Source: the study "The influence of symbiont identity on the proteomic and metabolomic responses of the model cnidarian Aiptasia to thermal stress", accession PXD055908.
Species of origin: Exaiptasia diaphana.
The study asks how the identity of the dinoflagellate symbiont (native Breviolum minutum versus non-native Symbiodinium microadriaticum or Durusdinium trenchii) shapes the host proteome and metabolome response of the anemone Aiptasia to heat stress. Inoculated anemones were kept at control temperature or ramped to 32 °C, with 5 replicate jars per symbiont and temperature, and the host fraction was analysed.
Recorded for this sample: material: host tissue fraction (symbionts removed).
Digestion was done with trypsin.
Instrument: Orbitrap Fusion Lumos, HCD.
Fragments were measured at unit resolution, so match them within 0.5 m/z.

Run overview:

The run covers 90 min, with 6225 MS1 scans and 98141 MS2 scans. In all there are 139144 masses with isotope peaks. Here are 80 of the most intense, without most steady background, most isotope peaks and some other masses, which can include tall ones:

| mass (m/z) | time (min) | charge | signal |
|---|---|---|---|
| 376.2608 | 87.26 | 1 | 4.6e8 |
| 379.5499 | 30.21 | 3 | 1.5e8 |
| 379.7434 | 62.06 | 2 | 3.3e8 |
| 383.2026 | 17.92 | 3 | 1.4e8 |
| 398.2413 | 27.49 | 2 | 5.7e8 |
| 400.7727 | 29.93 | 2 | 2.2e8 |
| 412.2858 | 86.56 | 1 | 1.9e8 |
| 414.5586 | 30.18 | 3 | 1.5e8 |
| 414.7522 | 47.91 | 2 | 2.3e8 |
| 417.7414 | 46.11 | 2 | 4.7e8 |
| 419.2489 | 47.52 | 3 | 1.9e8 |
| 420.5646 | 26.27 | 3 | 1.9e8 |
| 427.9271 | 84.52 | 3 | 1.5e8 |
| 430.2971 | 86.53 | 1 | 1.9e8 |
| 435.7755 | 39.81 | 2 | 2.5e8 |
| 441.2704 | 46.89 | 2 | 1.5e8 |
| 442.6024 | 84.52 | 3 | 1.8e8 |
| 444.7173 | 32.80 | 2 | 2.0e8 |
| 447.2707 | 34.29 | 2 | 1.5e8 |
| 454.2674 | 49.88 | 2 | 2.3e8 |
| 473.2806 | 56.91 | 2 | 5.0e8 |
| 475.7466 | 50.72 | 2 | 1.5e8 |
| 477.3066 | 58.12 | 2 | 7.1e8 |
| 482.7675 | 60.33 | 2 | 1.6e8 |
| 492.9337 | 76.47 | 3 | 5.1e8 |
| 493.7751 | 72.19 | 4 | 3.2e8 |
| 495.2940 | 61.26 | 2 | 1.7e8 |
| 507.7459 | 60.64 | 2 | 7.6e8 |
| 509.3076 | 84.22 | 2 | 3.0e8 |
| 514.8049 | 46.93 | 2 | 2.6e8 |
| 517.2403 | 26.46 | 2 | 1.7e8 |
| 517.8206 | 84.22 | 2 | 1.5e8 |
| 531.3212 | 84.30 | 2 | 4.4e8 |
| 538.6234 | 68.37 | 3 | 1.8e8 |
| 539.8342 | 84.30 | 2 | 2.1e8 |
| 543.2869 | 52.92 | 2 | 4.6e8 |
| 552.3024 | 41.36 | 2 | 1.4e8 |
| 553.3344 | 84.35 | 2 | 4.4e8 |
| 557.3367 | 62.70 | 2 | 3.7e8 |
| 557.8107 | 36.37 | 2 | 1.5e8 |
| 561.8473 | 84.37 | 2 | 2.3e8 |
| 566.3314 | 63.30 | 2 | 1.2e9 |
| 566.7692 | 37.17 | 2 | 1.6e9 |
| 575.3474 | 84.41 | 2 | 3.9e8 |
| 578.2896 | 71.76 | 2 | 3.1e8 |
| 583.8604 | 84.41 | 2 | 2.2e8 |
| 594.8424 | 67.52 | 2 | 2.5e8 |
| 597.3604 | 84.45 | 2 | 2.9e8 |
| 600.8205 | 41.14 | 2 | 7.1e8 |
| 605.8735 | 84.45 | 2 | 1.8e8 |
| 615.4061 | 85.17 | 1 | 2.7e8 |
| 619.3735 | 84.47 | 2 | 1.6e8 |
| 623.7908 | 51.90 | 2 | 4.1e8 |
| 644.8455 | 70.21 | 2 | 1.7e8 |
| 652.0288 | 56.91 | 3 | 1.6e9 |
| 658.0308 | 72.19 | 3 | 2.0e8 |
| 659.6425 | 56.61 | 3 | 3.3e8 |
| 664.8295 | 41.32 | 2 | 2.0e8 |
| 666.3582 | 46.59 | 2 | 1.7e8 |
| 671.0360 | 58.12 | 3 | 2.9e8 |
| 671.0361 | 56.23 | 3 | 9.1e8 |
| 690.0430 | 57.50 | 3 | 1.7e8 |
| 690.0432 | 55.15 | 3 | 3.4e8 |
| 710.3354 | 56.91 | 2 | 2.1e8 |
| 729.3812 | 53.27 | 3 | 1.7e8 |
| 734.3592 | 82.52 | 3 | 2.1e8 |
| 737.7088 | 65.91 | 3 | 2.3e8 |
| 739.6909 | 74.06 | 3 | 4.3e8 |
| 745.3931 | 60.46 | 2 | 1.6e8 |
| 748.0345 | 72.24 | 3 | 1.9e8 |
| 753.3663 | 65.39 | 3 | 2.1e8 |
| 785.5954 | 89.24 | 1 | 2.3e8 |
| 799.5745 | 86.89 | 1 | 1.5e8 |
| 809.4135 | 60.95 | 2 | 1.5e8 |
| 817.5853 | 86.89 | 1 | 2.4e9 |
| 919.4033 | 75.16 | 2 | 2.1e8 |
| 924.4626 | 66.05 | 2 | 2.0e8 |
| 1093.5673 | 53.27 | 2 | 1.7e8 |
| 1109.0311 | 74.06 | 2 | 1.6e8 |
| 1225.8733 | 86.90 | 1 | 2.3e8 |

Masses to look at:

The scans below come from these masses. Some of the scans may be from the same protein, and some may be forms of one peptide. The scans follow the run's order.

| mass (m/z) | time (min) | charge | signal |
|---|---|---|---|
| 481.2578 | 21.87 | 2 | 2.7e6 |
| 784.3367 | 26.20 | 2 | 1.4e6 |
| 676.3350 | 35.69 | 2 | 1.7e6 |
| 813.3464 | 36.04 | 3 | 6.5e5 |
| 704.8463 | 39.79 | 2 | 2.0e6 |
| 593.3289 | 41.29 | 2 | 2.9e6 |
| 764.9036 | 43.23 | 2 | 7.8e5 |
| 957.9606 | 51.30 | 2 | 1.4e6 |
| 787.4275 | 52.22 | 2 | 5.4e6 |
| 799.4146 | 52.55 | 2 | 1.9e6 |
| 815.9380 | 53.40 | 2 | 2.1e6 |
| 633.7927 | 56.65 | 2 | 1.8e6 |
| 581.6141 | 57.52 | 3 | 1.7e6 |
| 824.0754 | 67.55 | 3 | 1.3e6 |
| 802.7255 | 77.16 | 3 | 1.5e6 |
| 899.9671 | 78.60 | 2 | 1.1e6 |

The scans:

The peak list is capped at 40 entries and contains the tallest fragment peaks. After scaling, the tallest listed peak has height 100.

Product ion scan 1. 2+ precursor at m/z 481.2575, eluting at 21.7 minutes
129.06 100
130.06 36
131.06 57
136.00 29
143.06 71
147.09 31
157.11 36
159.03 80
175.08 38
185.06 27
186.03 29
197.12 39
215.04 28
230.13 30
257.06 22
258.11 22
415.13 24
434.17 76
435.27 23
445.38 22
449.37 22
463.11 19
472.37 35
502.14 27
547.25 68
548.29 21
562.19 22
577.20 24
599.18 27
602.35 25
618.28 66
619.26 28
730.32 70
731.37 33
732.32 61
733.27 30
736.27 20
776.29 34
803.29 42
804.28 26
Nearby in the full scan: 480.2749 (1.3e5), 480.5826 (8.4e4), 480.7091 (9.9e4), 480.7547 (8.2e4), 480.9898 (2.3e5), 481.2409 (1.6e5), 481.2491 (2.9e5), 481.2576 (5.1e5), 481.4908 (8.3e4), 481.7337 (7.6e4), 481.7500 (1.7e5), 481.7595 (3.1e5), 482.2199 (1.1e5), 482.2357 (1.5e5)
Assigned peaks: b(2) at 159.03 | y(4) at 434.17 | y(5) at 547.25 | y(6) at 618.28 | y(7) at 732.32 | a(2) at 131.06 | y(8) at 803.29 | y(1) at 175.08 | y(1)-H2O at 157.11 | parent-H2O^2 at 472.37 | y(7) 13C at 733.27 | b(3) at 230.13 | y(6) 13C at 619.26 | y(8) 13C at 804.28 | b(5) at 415.13 | y(4) 13C at 435.27 | y(5) 13C at 548.29
Matches:
1. SAANAITSAR - 95%

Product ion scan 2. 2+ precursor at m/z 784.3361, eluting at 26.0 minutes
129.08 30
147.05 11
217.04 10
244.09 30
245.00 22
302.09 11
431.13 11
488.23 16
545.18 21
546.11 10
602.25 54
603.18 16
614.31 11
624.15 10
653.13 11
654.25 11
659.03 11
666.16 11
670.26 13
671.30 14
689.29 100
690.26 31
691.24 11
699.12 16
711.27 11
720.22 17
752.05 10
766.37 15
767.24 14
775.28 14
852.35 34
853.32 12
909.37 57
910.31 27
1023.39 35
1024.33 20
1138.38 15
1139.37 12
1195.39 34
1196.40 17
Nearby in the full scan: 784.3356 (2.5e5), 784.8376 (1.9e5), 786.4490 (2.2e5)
Assigned peaks: y(9) at 689.29 | y(11) at 909.37 | y(8) at 602.25 | y(12) at 1023.39 | y(10) at 852.35 | y(14) at 1195.39 | y(9) 13C at 690.26 | b(2) at 129.08 | b(3) at 244.09 | y(11) 13C at 910.31 | y(7) or b(6) at 545.18 | y(12) 13C at 1024.33 | y(14) 13C at 1196.40 | y(16)^2 at 720.22 | y(8) 13C at 603.18 | y(6) at 488.23 | b(8)-NH3 at 699.12 | y(13) at 1138.38 | y(9)-H2O at 671.30 | parent-H2O^2 at 775.28 | y(10) 13C at 853.32 | y(13) 13C at 1139.37 | b(7) at 659.03 | y(5) at 431.13 | y(1) at 147.05
Matches:
1. GADEGDNGYSGGGGGGLK - 99%

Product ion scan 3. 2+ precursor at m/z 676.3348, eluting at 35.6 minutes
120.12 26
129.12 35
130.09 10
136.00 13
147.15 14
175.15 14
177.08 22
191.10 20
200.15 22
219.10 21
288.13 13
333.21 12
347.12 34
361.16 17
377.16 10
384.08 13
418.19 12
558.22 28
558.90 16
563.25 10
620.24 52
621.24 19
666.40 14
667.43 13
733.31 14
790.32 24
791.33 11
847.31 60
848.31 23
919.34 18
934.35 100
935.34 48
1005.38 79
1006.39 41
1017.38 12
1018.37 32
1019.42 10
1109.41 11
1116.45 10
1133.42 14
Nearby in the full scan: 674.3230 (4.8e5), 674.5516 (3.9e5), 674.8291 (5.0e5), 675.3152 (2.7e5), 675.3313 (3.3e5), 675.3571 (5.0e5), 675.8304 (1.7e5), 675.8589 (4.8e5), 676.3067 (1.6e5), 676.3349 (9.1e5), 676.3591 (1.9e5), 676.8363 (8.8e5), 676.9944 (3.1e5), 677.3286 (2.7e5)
Assigned peaks: y(10) at 934.35 | y(11) at 1005.38 | y(9) at 847.31 | y(6) at 620.24 | y(10) 13C at 935.34 | y(11) 13C at 1006.39 | b(3) at 347.12 | y(12)-H2O^2 at 558.22 | y(8) at 790.32 | y(9) 13C at 848.31 | b(2) at 219.10 | a(2) at 191.10 | y(6) 13C at 621.24 | y(3) at 361.16 | y(1) at 175.15 | y(12) at 1133.42 | y(7) at 733.31 | b(4) at 418.19 | y(8) 13C at 791.33 | y(12)-NH3 at 1116.45 | y(5) at 563.25
Matches:
1. FAQASGGIGSDSVR - 99%

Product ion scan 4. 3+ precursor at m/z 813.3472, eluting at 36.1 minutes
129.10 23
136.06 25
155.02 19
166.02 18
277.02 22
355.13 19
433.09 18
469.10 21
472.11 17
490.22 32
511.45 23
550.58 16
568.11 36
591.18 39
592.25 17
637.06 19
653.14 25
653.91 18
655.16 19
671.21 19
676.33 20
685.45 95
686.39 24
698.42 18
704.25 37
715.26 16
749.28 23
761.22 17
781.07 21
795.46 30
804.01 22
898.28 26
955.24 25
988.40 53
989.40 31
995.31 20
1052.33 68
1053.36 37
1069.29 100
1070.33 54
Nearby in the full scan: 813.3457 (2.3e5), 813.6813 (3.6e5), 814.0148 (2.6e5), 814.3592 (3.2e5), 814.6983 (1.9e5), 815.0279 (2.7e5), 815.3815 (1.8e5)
Assigned peaks: b(10) at 1069.29 | y(15)^2 at 685.45 | y(12) at 1052.33 | b(10) 13C at 1070.33 | y(7) at 591.18 | y(8) at 704.25 | y(12) 13C at 1053.36 | b(5) at 568.11 | y(6) at 490.22 | b(8) at 898.28 | b(9) at 955.24 | Imm-Y at 136.06 | b(4) at 469.10 | y(15)-H2O^2 at 676.33 | y(11) at 995.31 | b(2) at 355.13 | b(6) at 655.16 | b(6)-H2O or y(14)^2 at 637.06 | y(5) at 433.09 | y(6)-H2O at 472.11 | y(7) 13C at 592.25
Matches:
1. [Carbamidomethyl]-C[Carbamidomethyl]HGGVSQDGNPGYGGSM[Oxidation]LTGGSGGR - 45%
2. C[Carbamidomethyl]H[Carbamidomethyl]GGVSQDGNPGYGGSM[Oxidation]LTGGSGGR - 30%

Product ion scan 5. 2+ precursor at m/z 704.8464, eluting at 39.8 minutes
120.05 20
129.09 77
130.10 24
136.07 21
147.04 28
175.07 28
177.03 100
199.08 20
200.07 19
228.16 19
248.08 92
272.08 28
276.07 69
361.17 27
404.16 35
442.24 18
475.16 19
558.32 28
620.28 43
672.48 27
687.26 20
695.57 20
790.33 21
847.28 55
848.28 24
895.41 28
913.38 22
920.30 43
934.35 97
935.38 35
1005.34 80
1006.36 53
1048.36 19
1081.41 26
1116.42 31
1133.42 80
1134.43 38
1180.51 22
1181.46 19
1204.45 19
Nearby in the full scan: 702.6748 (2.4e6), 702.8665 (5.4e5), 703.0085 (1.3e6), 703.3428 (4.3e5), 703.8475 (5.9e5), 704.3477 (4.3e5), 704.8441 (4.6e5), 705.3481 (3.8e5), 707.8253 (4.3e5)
Against scan 3, the neutral mass is about 57.02 Da heavier. Shared peaks include scan 3's y(1), y(3), y(6), y(8), y(9), y(10), y(11) and y(12). Shifted by that mass: that scan's b(2) to 276.07, b(3) to 404.16, b(4) to 475.16.
Assigned peaks: a(1) at 177.03 | y(10) at 934.35 | a(2) at 248.08 | y(12) at 1133.42 | y(11) at 1005.34 | b(2) at 276.07 | y(9) at 847.28 | y(11) 13C at 1006.36 | y(6) at 620.28 | y(12) 13C at 1134.43 | b(3) at 404.16 | y(10) 13C at 935.38 | y(12)-NH3 at 1116.42 | y(1) at 175.07 | y(12)-H2O^2 at 558.32 | y(3) at 361.17 | y(9) 13C at 848.28 | y(8) at 790.33 | parent-H2O^2 at 695.57 | Imm-F at 120.05 | b(4) at 475.16 | b(11) at 1048.36 | y(13) at 1204.45
Matches:
1. [Carbamidomethyl]-FAQASGGIGSDSVR - 85%

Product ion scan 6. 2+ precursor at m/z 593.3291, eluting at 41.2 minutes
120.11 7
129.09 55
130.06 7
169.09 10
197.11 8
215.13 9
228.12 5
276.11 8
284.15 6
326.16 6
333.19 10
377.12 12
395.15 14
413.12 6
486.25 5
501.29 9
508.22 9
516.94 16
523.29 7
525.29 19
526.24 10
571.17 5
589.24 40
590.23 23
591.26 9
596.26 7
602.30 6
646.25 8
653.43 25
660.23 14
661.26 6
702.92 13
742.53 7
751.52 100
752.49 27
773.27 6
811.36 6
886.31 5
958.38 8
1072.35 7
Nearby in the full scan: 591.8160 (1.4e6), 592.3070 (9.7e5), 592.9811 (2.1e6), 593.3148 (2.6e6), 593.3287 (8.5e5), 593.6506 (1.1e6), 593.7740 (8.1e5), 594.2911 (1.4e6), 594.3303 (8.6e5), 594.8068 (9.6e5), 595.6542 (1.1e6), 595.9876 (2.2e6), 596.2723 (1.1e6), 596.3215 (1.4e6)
Assigned peaks: y(1)-H2O at 129.09 | y(8) at 958.38 | y(2) at 276.11 | y(5) at 602.30 | b(3)-NH3 at 326.16 | b(7) at 811.36 | y(4)-NH3 at 486.25 | b(2) at 228.12
Matches:
1. INDQLVQVEK - 90%

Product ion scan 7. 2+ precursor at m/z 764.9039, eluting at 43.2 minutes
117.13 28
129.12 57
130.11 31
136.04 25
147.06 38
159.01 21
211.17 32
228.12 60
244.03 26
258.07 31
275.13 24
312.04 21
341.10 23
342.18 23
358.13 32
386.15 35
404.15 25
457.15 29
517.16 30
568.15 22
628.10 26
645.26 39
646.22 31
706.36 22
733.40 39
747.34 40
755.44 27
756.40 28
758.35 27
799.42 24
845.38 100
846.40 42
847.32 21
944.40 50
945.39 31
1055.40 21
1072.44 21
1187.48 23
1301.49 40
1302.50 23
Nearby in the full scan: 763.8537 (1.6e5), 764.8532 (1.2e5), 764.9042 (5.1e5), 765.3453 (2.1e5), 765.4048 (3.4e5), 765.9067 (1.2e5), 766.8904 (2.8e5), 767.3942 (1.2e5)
Assigned peaks: y(7) at 845.38 | b(2) at 228.12 | y(8) at 944.40 | y(7) 13C at 846.40 | y(11) at 1301.49 | y(5) at 645.26 | y(1) at 147.06 | y(3)-H2O at 386.15 | y(2)-NH3 at 258.07 | y(8) 13C at 945.39 | y(4) at 517.16 | b(4) at 457.15 | y(6) at 758.35 | y(3) at 404.15 | y(2) at 275.13 | y(10) at 1187.48 | y(11) 13C at 1302.50 | y(12)-H2O^2 at 706.36 | b(5)-NH3 at 568.15 | y(9) at 1072.44 | y(9)-NH3 at 1055.40
Matches:
1. VQNDQVSLQIEQK - 99%

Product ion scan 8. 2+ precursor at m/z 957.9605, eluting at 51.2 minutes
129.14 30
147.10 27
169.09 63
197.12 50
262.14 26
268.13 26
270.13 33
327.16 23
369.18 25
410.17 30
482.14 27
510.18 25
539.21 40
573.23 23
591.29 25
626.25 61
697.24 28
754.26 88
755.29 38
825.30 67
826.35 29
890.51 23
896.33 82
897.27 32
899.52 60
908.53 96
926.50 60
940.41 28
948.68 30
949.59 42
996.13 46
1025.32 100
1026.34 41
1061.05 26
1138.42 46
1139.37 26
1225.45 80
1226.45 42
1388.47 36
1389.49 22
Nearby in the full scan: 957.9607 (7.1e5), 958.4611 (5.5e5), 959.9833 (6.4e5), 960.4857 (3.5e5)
Assigned peaks: y(11) at 1025.32 | y(19)^2 at 908.53 | y(8) at 754.26 | y(10) at 896.33 | y(13) at 1225.45 | y(9) at 825.30 | a(2) at 169.09 | y(6) at 626.25 | b(2) at 197.12 | y(12) at 1138.42 | y(13) 13C at 1226.45 | y(11) 13C at 1026.34 | y(5) at 539.21 | y(8) 13C at 755.29 | y(14) at 1388.47 | y(10) 13C at 897.27 | parent-H2O^2 at 948.68 | y(9) 13C at 826.35 | y(7) at 697.24 | y(1) at 147.10 | y(4) at 482.14 | y(12) 13C at 1139.37 | b(3) at 268.13 | y(2) at 262.14 | b(4) at 369.18 | b(6)-NH3 at 510.18 | b(9) at 890.51 | y(14) 13C at 1389.49
Matches:
1. VPATGTYSIEAAGASGGYDK - 99%

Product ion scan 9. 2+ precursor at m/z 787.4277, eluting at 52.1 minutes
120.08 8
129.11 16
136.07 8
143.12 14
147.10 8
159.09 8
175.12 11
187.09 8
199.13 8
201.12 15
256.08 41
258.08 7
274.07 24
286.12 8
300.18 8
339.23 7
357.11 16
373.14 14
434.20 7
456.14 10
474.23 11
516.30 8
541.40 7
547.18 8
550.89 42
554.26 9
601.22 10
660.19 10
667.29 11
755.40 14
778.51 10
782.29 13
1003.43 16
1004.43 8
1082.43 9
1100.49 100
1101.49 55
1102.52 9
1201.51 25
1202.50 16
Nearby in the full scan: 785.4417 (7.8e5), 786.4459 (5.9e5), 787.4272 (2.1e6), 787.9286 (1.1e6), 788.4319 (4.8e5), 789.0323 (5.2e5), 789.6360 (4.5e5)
Assigned peaks: y(11) at 1100.49 | y(11) 13C at 1101.49 | y(11)^2 at 550.89 | b(3)-H2O at 256.08 | y(12) at 1201.51 | b(3) at 274.07 | y(10) at 1003.43 | y(12) 13C at 1202.50 | y(1)-H2O at 129.11 | b(4) at 373.14 | b(5) at 474.23 | b(2) at 175.12 | b(8)-H2O at 667.29 | y(6) at 660.19 | y(12)^2 at 601.22 | parent-H2O^2 at 778.51 | b(5)-H2O at 456.14 | y(11)-H2O at 1082.43 | y(10) 13C at 1004.43 | y(1) or a(2) at 147.10 | y(5) at 547.18 | y(4) at 434.20
Matches:
1. SSVVTPGGTQIIDATK - 99%

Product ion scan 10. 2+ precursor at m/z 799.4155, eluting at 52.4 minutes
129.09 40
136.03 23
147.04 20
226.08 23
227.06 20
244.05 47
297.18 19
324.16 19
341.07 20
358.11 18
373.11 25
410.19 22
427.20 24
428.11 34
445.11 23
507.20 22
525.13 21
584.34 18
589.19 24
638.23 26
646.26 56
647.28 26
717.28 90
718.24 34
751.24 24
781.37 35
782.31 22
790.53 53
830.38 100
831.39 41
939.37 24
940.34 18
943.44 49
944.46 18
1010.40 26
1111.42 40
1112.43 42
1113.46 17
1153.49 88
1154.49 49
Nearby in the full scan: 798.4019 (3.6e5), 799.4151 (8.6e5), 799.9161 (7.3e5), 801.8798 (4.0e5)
Assigned peaks: y(10) at 830.38 | y(9) at 717.28 | y(13) at 1153.49 | y(8) at 646.26 | parent-H2O^2 at 790.53 | y(11) at 943.44 | y(13) 13C at 1154.49 | b(2) at 244.05 | y(10) 13C at 831.39 | y(1)-H2O at 129.09 | b(4)-NH3 at 428.11 | y(9) 13C at 718.24 | y(8) 13C at 647.28 | b(6)-NH3 at 638.23 | b(7)-NH3 at 751.24 | y(7) at 589.19 | b(4)-H2O at 427.20 | b(2)-H2O at 226.08 | b(4) at 445.11 | b(5)-NH3 at 525.13 | b(3)-NH3 at 341.07 | y(1) at 147.04 | b(3) at 358.11 | y(11) 13C at 944.46
Matches:
1. QDNSPLIIAGGGGGVDK - 99%

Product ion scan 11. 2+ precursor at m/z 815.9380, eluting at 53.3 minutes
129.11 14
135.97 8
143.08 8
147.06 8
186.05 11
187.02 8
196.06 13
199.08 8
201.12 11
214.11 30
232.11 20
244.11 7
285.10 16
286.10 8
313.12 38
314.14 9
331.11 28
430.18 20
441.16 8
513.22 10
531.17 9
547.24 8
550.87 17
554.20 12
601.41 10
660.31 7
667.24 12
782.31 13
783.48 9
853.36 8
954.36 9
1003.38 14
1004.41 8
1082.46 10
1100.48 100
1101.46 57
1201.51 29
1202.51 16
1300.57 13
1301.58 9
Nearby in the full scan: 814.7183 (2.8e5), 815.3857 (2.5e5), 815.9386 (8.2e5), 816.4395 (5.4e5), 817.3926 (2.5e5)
Against scan 9, the neutral mass is about 57.02 Da heavier. Shared peaks include that scan's y(5), y(6), y(10), y(11), y(11)^2, y(12) and y(12)^2. Moved by the same mass: scan 9's b(2) to 232.11, b(3) to 331.11, b(4) to 430.18, b(5) to 531.17.
Assigned peaks: y(11) at 1100.48 | y(11) 13C at 1101.46 | b(3)-H2O at 313.12 | b(2)-H2O at 214.11 | y(12) at 1201.51 | b(3) at 331.11 | b(4) at 430.18 | b(2) at 232.11 | y(11)^2 at 550.87 | y(12) 13C at 1202.51 | y(10) at 1003.38 | y(13) at 1300.57 | b(7)-H2O at 667.24 | b(5)-H2O at 513.22 | y(11)-H2O at 1082.46 | y(12)^2 at 601.41 | b(10)-NH3 at 954.36 | y(13) 13C at 1301.58 | b(5) at 531.17 | y(1) at 147.06 | y(10) 13C at 1004.41 | y(5) at 547.24 | y(6) at 660.31
Matches:
1. [Carbamidomethyl]-SSVVTPGGTQIIDATK - 65%

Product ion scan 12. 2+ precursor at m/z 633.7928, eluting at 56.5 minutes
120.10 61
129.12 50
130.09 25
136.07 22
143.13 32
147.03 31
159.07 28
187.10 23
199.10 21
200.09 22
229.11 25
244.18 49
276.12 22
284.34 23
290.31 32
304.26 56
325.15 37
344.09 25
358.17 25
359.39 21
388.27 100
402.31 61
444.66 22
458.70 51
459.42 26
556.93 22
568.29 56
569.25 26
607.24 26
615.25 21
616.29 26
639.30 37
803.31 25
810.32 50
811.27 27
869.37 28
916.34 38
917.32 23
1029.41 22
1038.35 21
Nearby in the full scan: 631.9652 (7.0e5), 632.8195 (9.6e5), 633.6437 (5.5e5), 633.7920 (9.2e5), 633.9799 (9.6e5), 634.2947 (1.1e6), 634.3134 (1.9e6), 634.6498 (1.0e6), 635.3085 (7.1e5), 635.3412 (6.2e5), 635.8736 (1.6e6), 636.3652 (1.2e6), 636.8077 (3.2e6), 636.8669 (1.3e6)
Assigned peaks: Imm-F at 120.10 | y(6) at 810.32 | y(1)-H2O at 129.12 | y(1) at 147.03 | Imm-W at 159.07 | y(6) 13C at 811.27 | b(3) at 344.09 | b(2) at 229.11 | y(2) at 276.12 | y(8) at 1038.35
Matches:
1. NNDISWNFEK - 99%

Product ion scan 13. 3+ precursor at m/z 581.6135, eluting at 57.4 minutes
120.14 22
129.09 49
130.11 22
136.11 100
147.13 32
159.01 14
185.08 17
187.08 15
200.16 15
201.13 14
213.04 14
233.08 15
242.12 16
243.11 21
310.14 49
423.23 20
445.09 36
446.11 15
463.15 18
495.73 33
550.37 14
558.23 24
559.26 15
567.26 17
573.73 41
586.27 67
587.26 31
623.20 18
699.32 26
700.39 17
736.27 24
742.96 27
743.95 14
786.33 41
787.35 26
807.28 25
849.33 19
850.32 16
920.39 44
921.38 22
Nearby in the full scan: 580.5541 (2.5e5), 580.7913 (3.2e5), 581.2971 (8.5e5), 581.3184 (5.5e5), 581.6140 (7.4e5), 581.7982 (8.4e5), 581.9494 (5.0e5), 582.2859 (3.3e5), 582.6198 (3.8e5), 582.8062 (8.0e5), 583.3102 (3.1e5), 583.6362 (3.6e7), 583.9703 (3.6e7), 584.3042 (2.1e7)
Assigned peaks: Imm-Y at 136.11 | y(1)-H2O at 129.09 | y(13)^3 at 495.73 | y(1) at 147.13 | y(14)^2 at 807.28 | y(2)-NH3 at 243.11 | y(5) at 567.26 | y(3)^2 at 159.01 | y(5)-NH3 at 550.37
Matches:
1. EEPGDNEYEILHGLK - 70%

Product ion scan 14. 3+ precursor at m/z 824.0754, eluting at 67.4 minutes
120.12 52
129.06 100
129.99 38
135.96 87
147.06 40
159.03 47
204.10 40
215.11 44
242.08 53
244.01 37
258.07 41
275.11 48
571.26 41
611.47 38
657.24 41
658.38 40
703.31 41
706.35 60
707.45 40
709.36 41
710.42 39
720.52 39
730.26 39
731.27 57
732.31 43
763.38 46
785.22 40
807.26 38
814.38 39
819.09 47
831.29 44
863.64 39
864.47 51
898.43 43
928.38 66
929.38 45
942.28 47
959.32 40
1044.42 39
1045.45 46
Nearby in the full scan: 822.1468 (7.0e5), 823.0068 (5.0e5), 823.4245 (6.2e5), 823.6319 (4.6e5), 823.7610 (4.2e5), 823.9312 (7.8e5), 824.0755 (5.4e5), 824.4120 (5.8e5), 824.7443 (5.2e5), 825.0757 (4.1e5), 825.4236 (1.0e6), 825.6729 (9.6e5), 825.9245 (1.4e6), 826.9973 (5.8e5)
Assigned peaks: -
Matches: none found

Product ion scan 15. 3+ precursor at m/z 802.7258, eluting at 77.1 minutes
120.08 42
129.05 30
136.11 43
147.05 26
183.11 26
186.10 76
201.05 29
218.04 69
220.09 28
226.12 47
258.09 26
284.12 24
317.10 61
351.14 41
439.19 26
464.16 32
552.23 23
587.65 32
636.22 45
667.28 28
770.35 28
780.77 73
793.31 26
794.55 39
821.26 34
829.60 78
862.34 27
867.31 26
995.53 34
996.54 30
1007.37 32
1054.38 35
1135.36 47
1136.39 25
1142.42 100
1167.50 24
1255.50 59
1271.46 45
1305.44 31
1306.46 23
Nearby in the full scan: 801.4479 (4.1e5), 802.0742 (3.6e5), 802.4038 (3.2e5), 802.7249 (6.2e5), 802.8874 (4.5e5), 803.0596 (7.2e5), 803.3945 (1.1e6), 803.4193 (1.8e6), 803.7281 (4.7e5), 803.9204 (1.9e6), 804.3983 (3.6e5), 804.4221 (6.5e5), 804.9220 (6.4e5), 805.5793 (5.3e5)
Assigned peaks: y(16)^2 at 829.60 | y(15)^2 at 780.77 | b(2) at 218.04 | b(3) or y(4)^2 at 317.10 | y(10) at 1135.36 | b(13) at 1271.46 | b(13)^2 at 636.22 | Imm-Y at 136.11 | Imm-F at 120.08 | y(12) at 1305.44 | y(1)-H2O at 129.05 | y(7) at 862.34 | y(1) at 147.05 | y(10) 13C at 1136.39 | y(2) at 284.12 | y(12) 13C at 1306.46
Matches:
1. GC[Carbamidomethyl]VVFGEPIAAGLGTDGTAYWHK - 90%

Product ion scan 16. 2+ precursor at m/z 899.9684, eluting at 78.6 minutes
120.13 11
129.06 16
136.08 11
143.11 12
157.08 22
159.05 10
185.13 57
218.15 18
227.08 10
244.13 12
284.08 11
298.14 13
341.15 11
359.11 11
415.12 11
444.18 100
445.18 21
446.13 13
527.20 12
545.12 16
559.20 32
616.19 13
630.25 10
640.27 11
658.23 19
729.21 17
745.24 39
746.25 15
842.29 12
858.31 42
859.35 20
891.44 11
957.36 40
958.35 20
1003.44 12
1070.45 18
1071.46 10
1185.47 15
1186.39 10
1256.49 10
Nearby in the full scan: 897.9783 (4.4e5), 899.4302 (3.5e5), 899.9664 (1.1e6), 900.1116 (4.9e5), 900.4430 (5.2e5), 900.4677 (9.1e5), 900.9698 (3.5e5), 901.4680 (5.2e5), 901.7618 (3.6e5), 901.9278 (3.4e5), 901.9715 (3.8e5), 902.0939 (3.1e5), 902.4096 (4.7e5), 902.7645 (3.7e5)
Assigned peaks: y(4) at 444.18 | b(2) at 185.13 | y(7) at 858.31 | y(8) at 957.36 | y(6) at 745.24 | y(5) at 559.20 | a(2) at 157.08 | y(4) 13C at 445.18 | y(8) 13C at 958.35 | y(7) 13C at 859.35 | y(2) at 218.15 | y(9) at 1070.45 | b(8) at 729.21 | y(1)-H2O at 129.06 | y(6) 13C at 746.25 | y(10) at 1185.47 | b(9) at 842.29 | b(3) at 284.08 | b(4) at 341.15 | y(10) 13C at 1186.39 | Imm-W at 159.05 | y(9) 13C at 1071.46 | y(11) at 1256.49
Matches:
1. IAVGSDADIVIWDPEAK - 99%

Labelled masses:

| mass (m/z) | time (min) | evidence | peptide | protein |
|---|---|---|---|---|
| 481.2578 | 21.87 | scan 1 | SAANAITSAR | dihydropyrimidinase (A0A913XQN8) |
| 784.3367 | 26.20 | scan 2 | GADEGDNGYSGGGGGGLK | Uncharacterized protein (A0A913X2H0) |
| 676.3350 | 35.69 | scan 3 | FAQASGGIGSDSVR | ENTH domain-containing protein (A0A913X6F6) |
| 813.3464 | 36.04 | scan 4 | [Carbamidomethyl]-C[Carbamidomethyl]HGGVSQDGNPGYGGSM[Oxidation]LTGGSGGR (only a guess) | Uncharacterized protein (A0A913X2H0), if the peptide is right |
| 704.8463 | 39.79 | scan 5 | [Carbamidomethyl]-FAQASGGIGSDSVR | ENTH domain-containing protein (A0A913X6F6) |
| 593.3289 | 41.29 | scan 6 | INDQLVQVEK | Glutamate carboxypeptidase 2 (A0A913XF47) |
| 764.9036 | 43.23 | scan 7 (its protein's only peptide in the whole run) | VQNDQVSLQIEQK | Uncharacterized protein (A0A913WXX1) (rests on one peptide) |
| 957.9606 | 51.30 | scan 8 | VPATGTYSIEAAGASGGYDK | Uncharacterized protein (A0A913X2H0) |
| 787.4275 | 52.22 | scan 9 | SSVVTPGGTQIIDATK | dihydropyrimidinase (A0A913XQN8) |
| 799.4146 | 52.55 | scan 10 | QDNSPLIIAGGGGGVDK | Uncharacterized protein (A0A913X2H0) |
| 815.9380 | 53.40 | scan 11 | [Carbamidomethyl]-SSVVTPGGTQIIDATK (uncertain) | dihydropyrimidinase (A0A913XQN8), if the peptide is right |
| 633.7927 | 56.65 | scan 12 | NNDISWNFEK | Glutathione peroxidase (A0A913Y999) |
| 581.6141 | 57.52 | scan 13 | EEPGDNEYEILHGLK (uncertain) | Glutathione peroxidase (A0A913Y999), if the peptide is right |
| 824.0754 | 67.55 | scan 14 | unlabelled | - |
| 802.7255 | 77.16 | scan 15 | GC[Carbamidomethyl]VVFGEPIAAGLGTDGTAYWHK | dihydropyrimidinase (A0A913XQN8) |
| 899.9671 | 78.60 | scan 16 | IAVGSDADIVIWDPEAK | dihydropyrimidinase (A0A913XQN8) |

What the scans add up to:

- Scans 1, 9, 15 and 16: 4 peptides of dihydropyrimidinase (A0A913XQN8). These scans cover residues 41-56, 253-262, 265-287 and 395-411 of its 567 residues. Scan 11 may belong here too.
- Scans 2, 8 and 10: 3 peptides of Uncharacterized protein (A0A913X2H0). These scans cover residues 292-311, 365-381 and 414-431 of its 537 residues. Scan 4 may belong here too.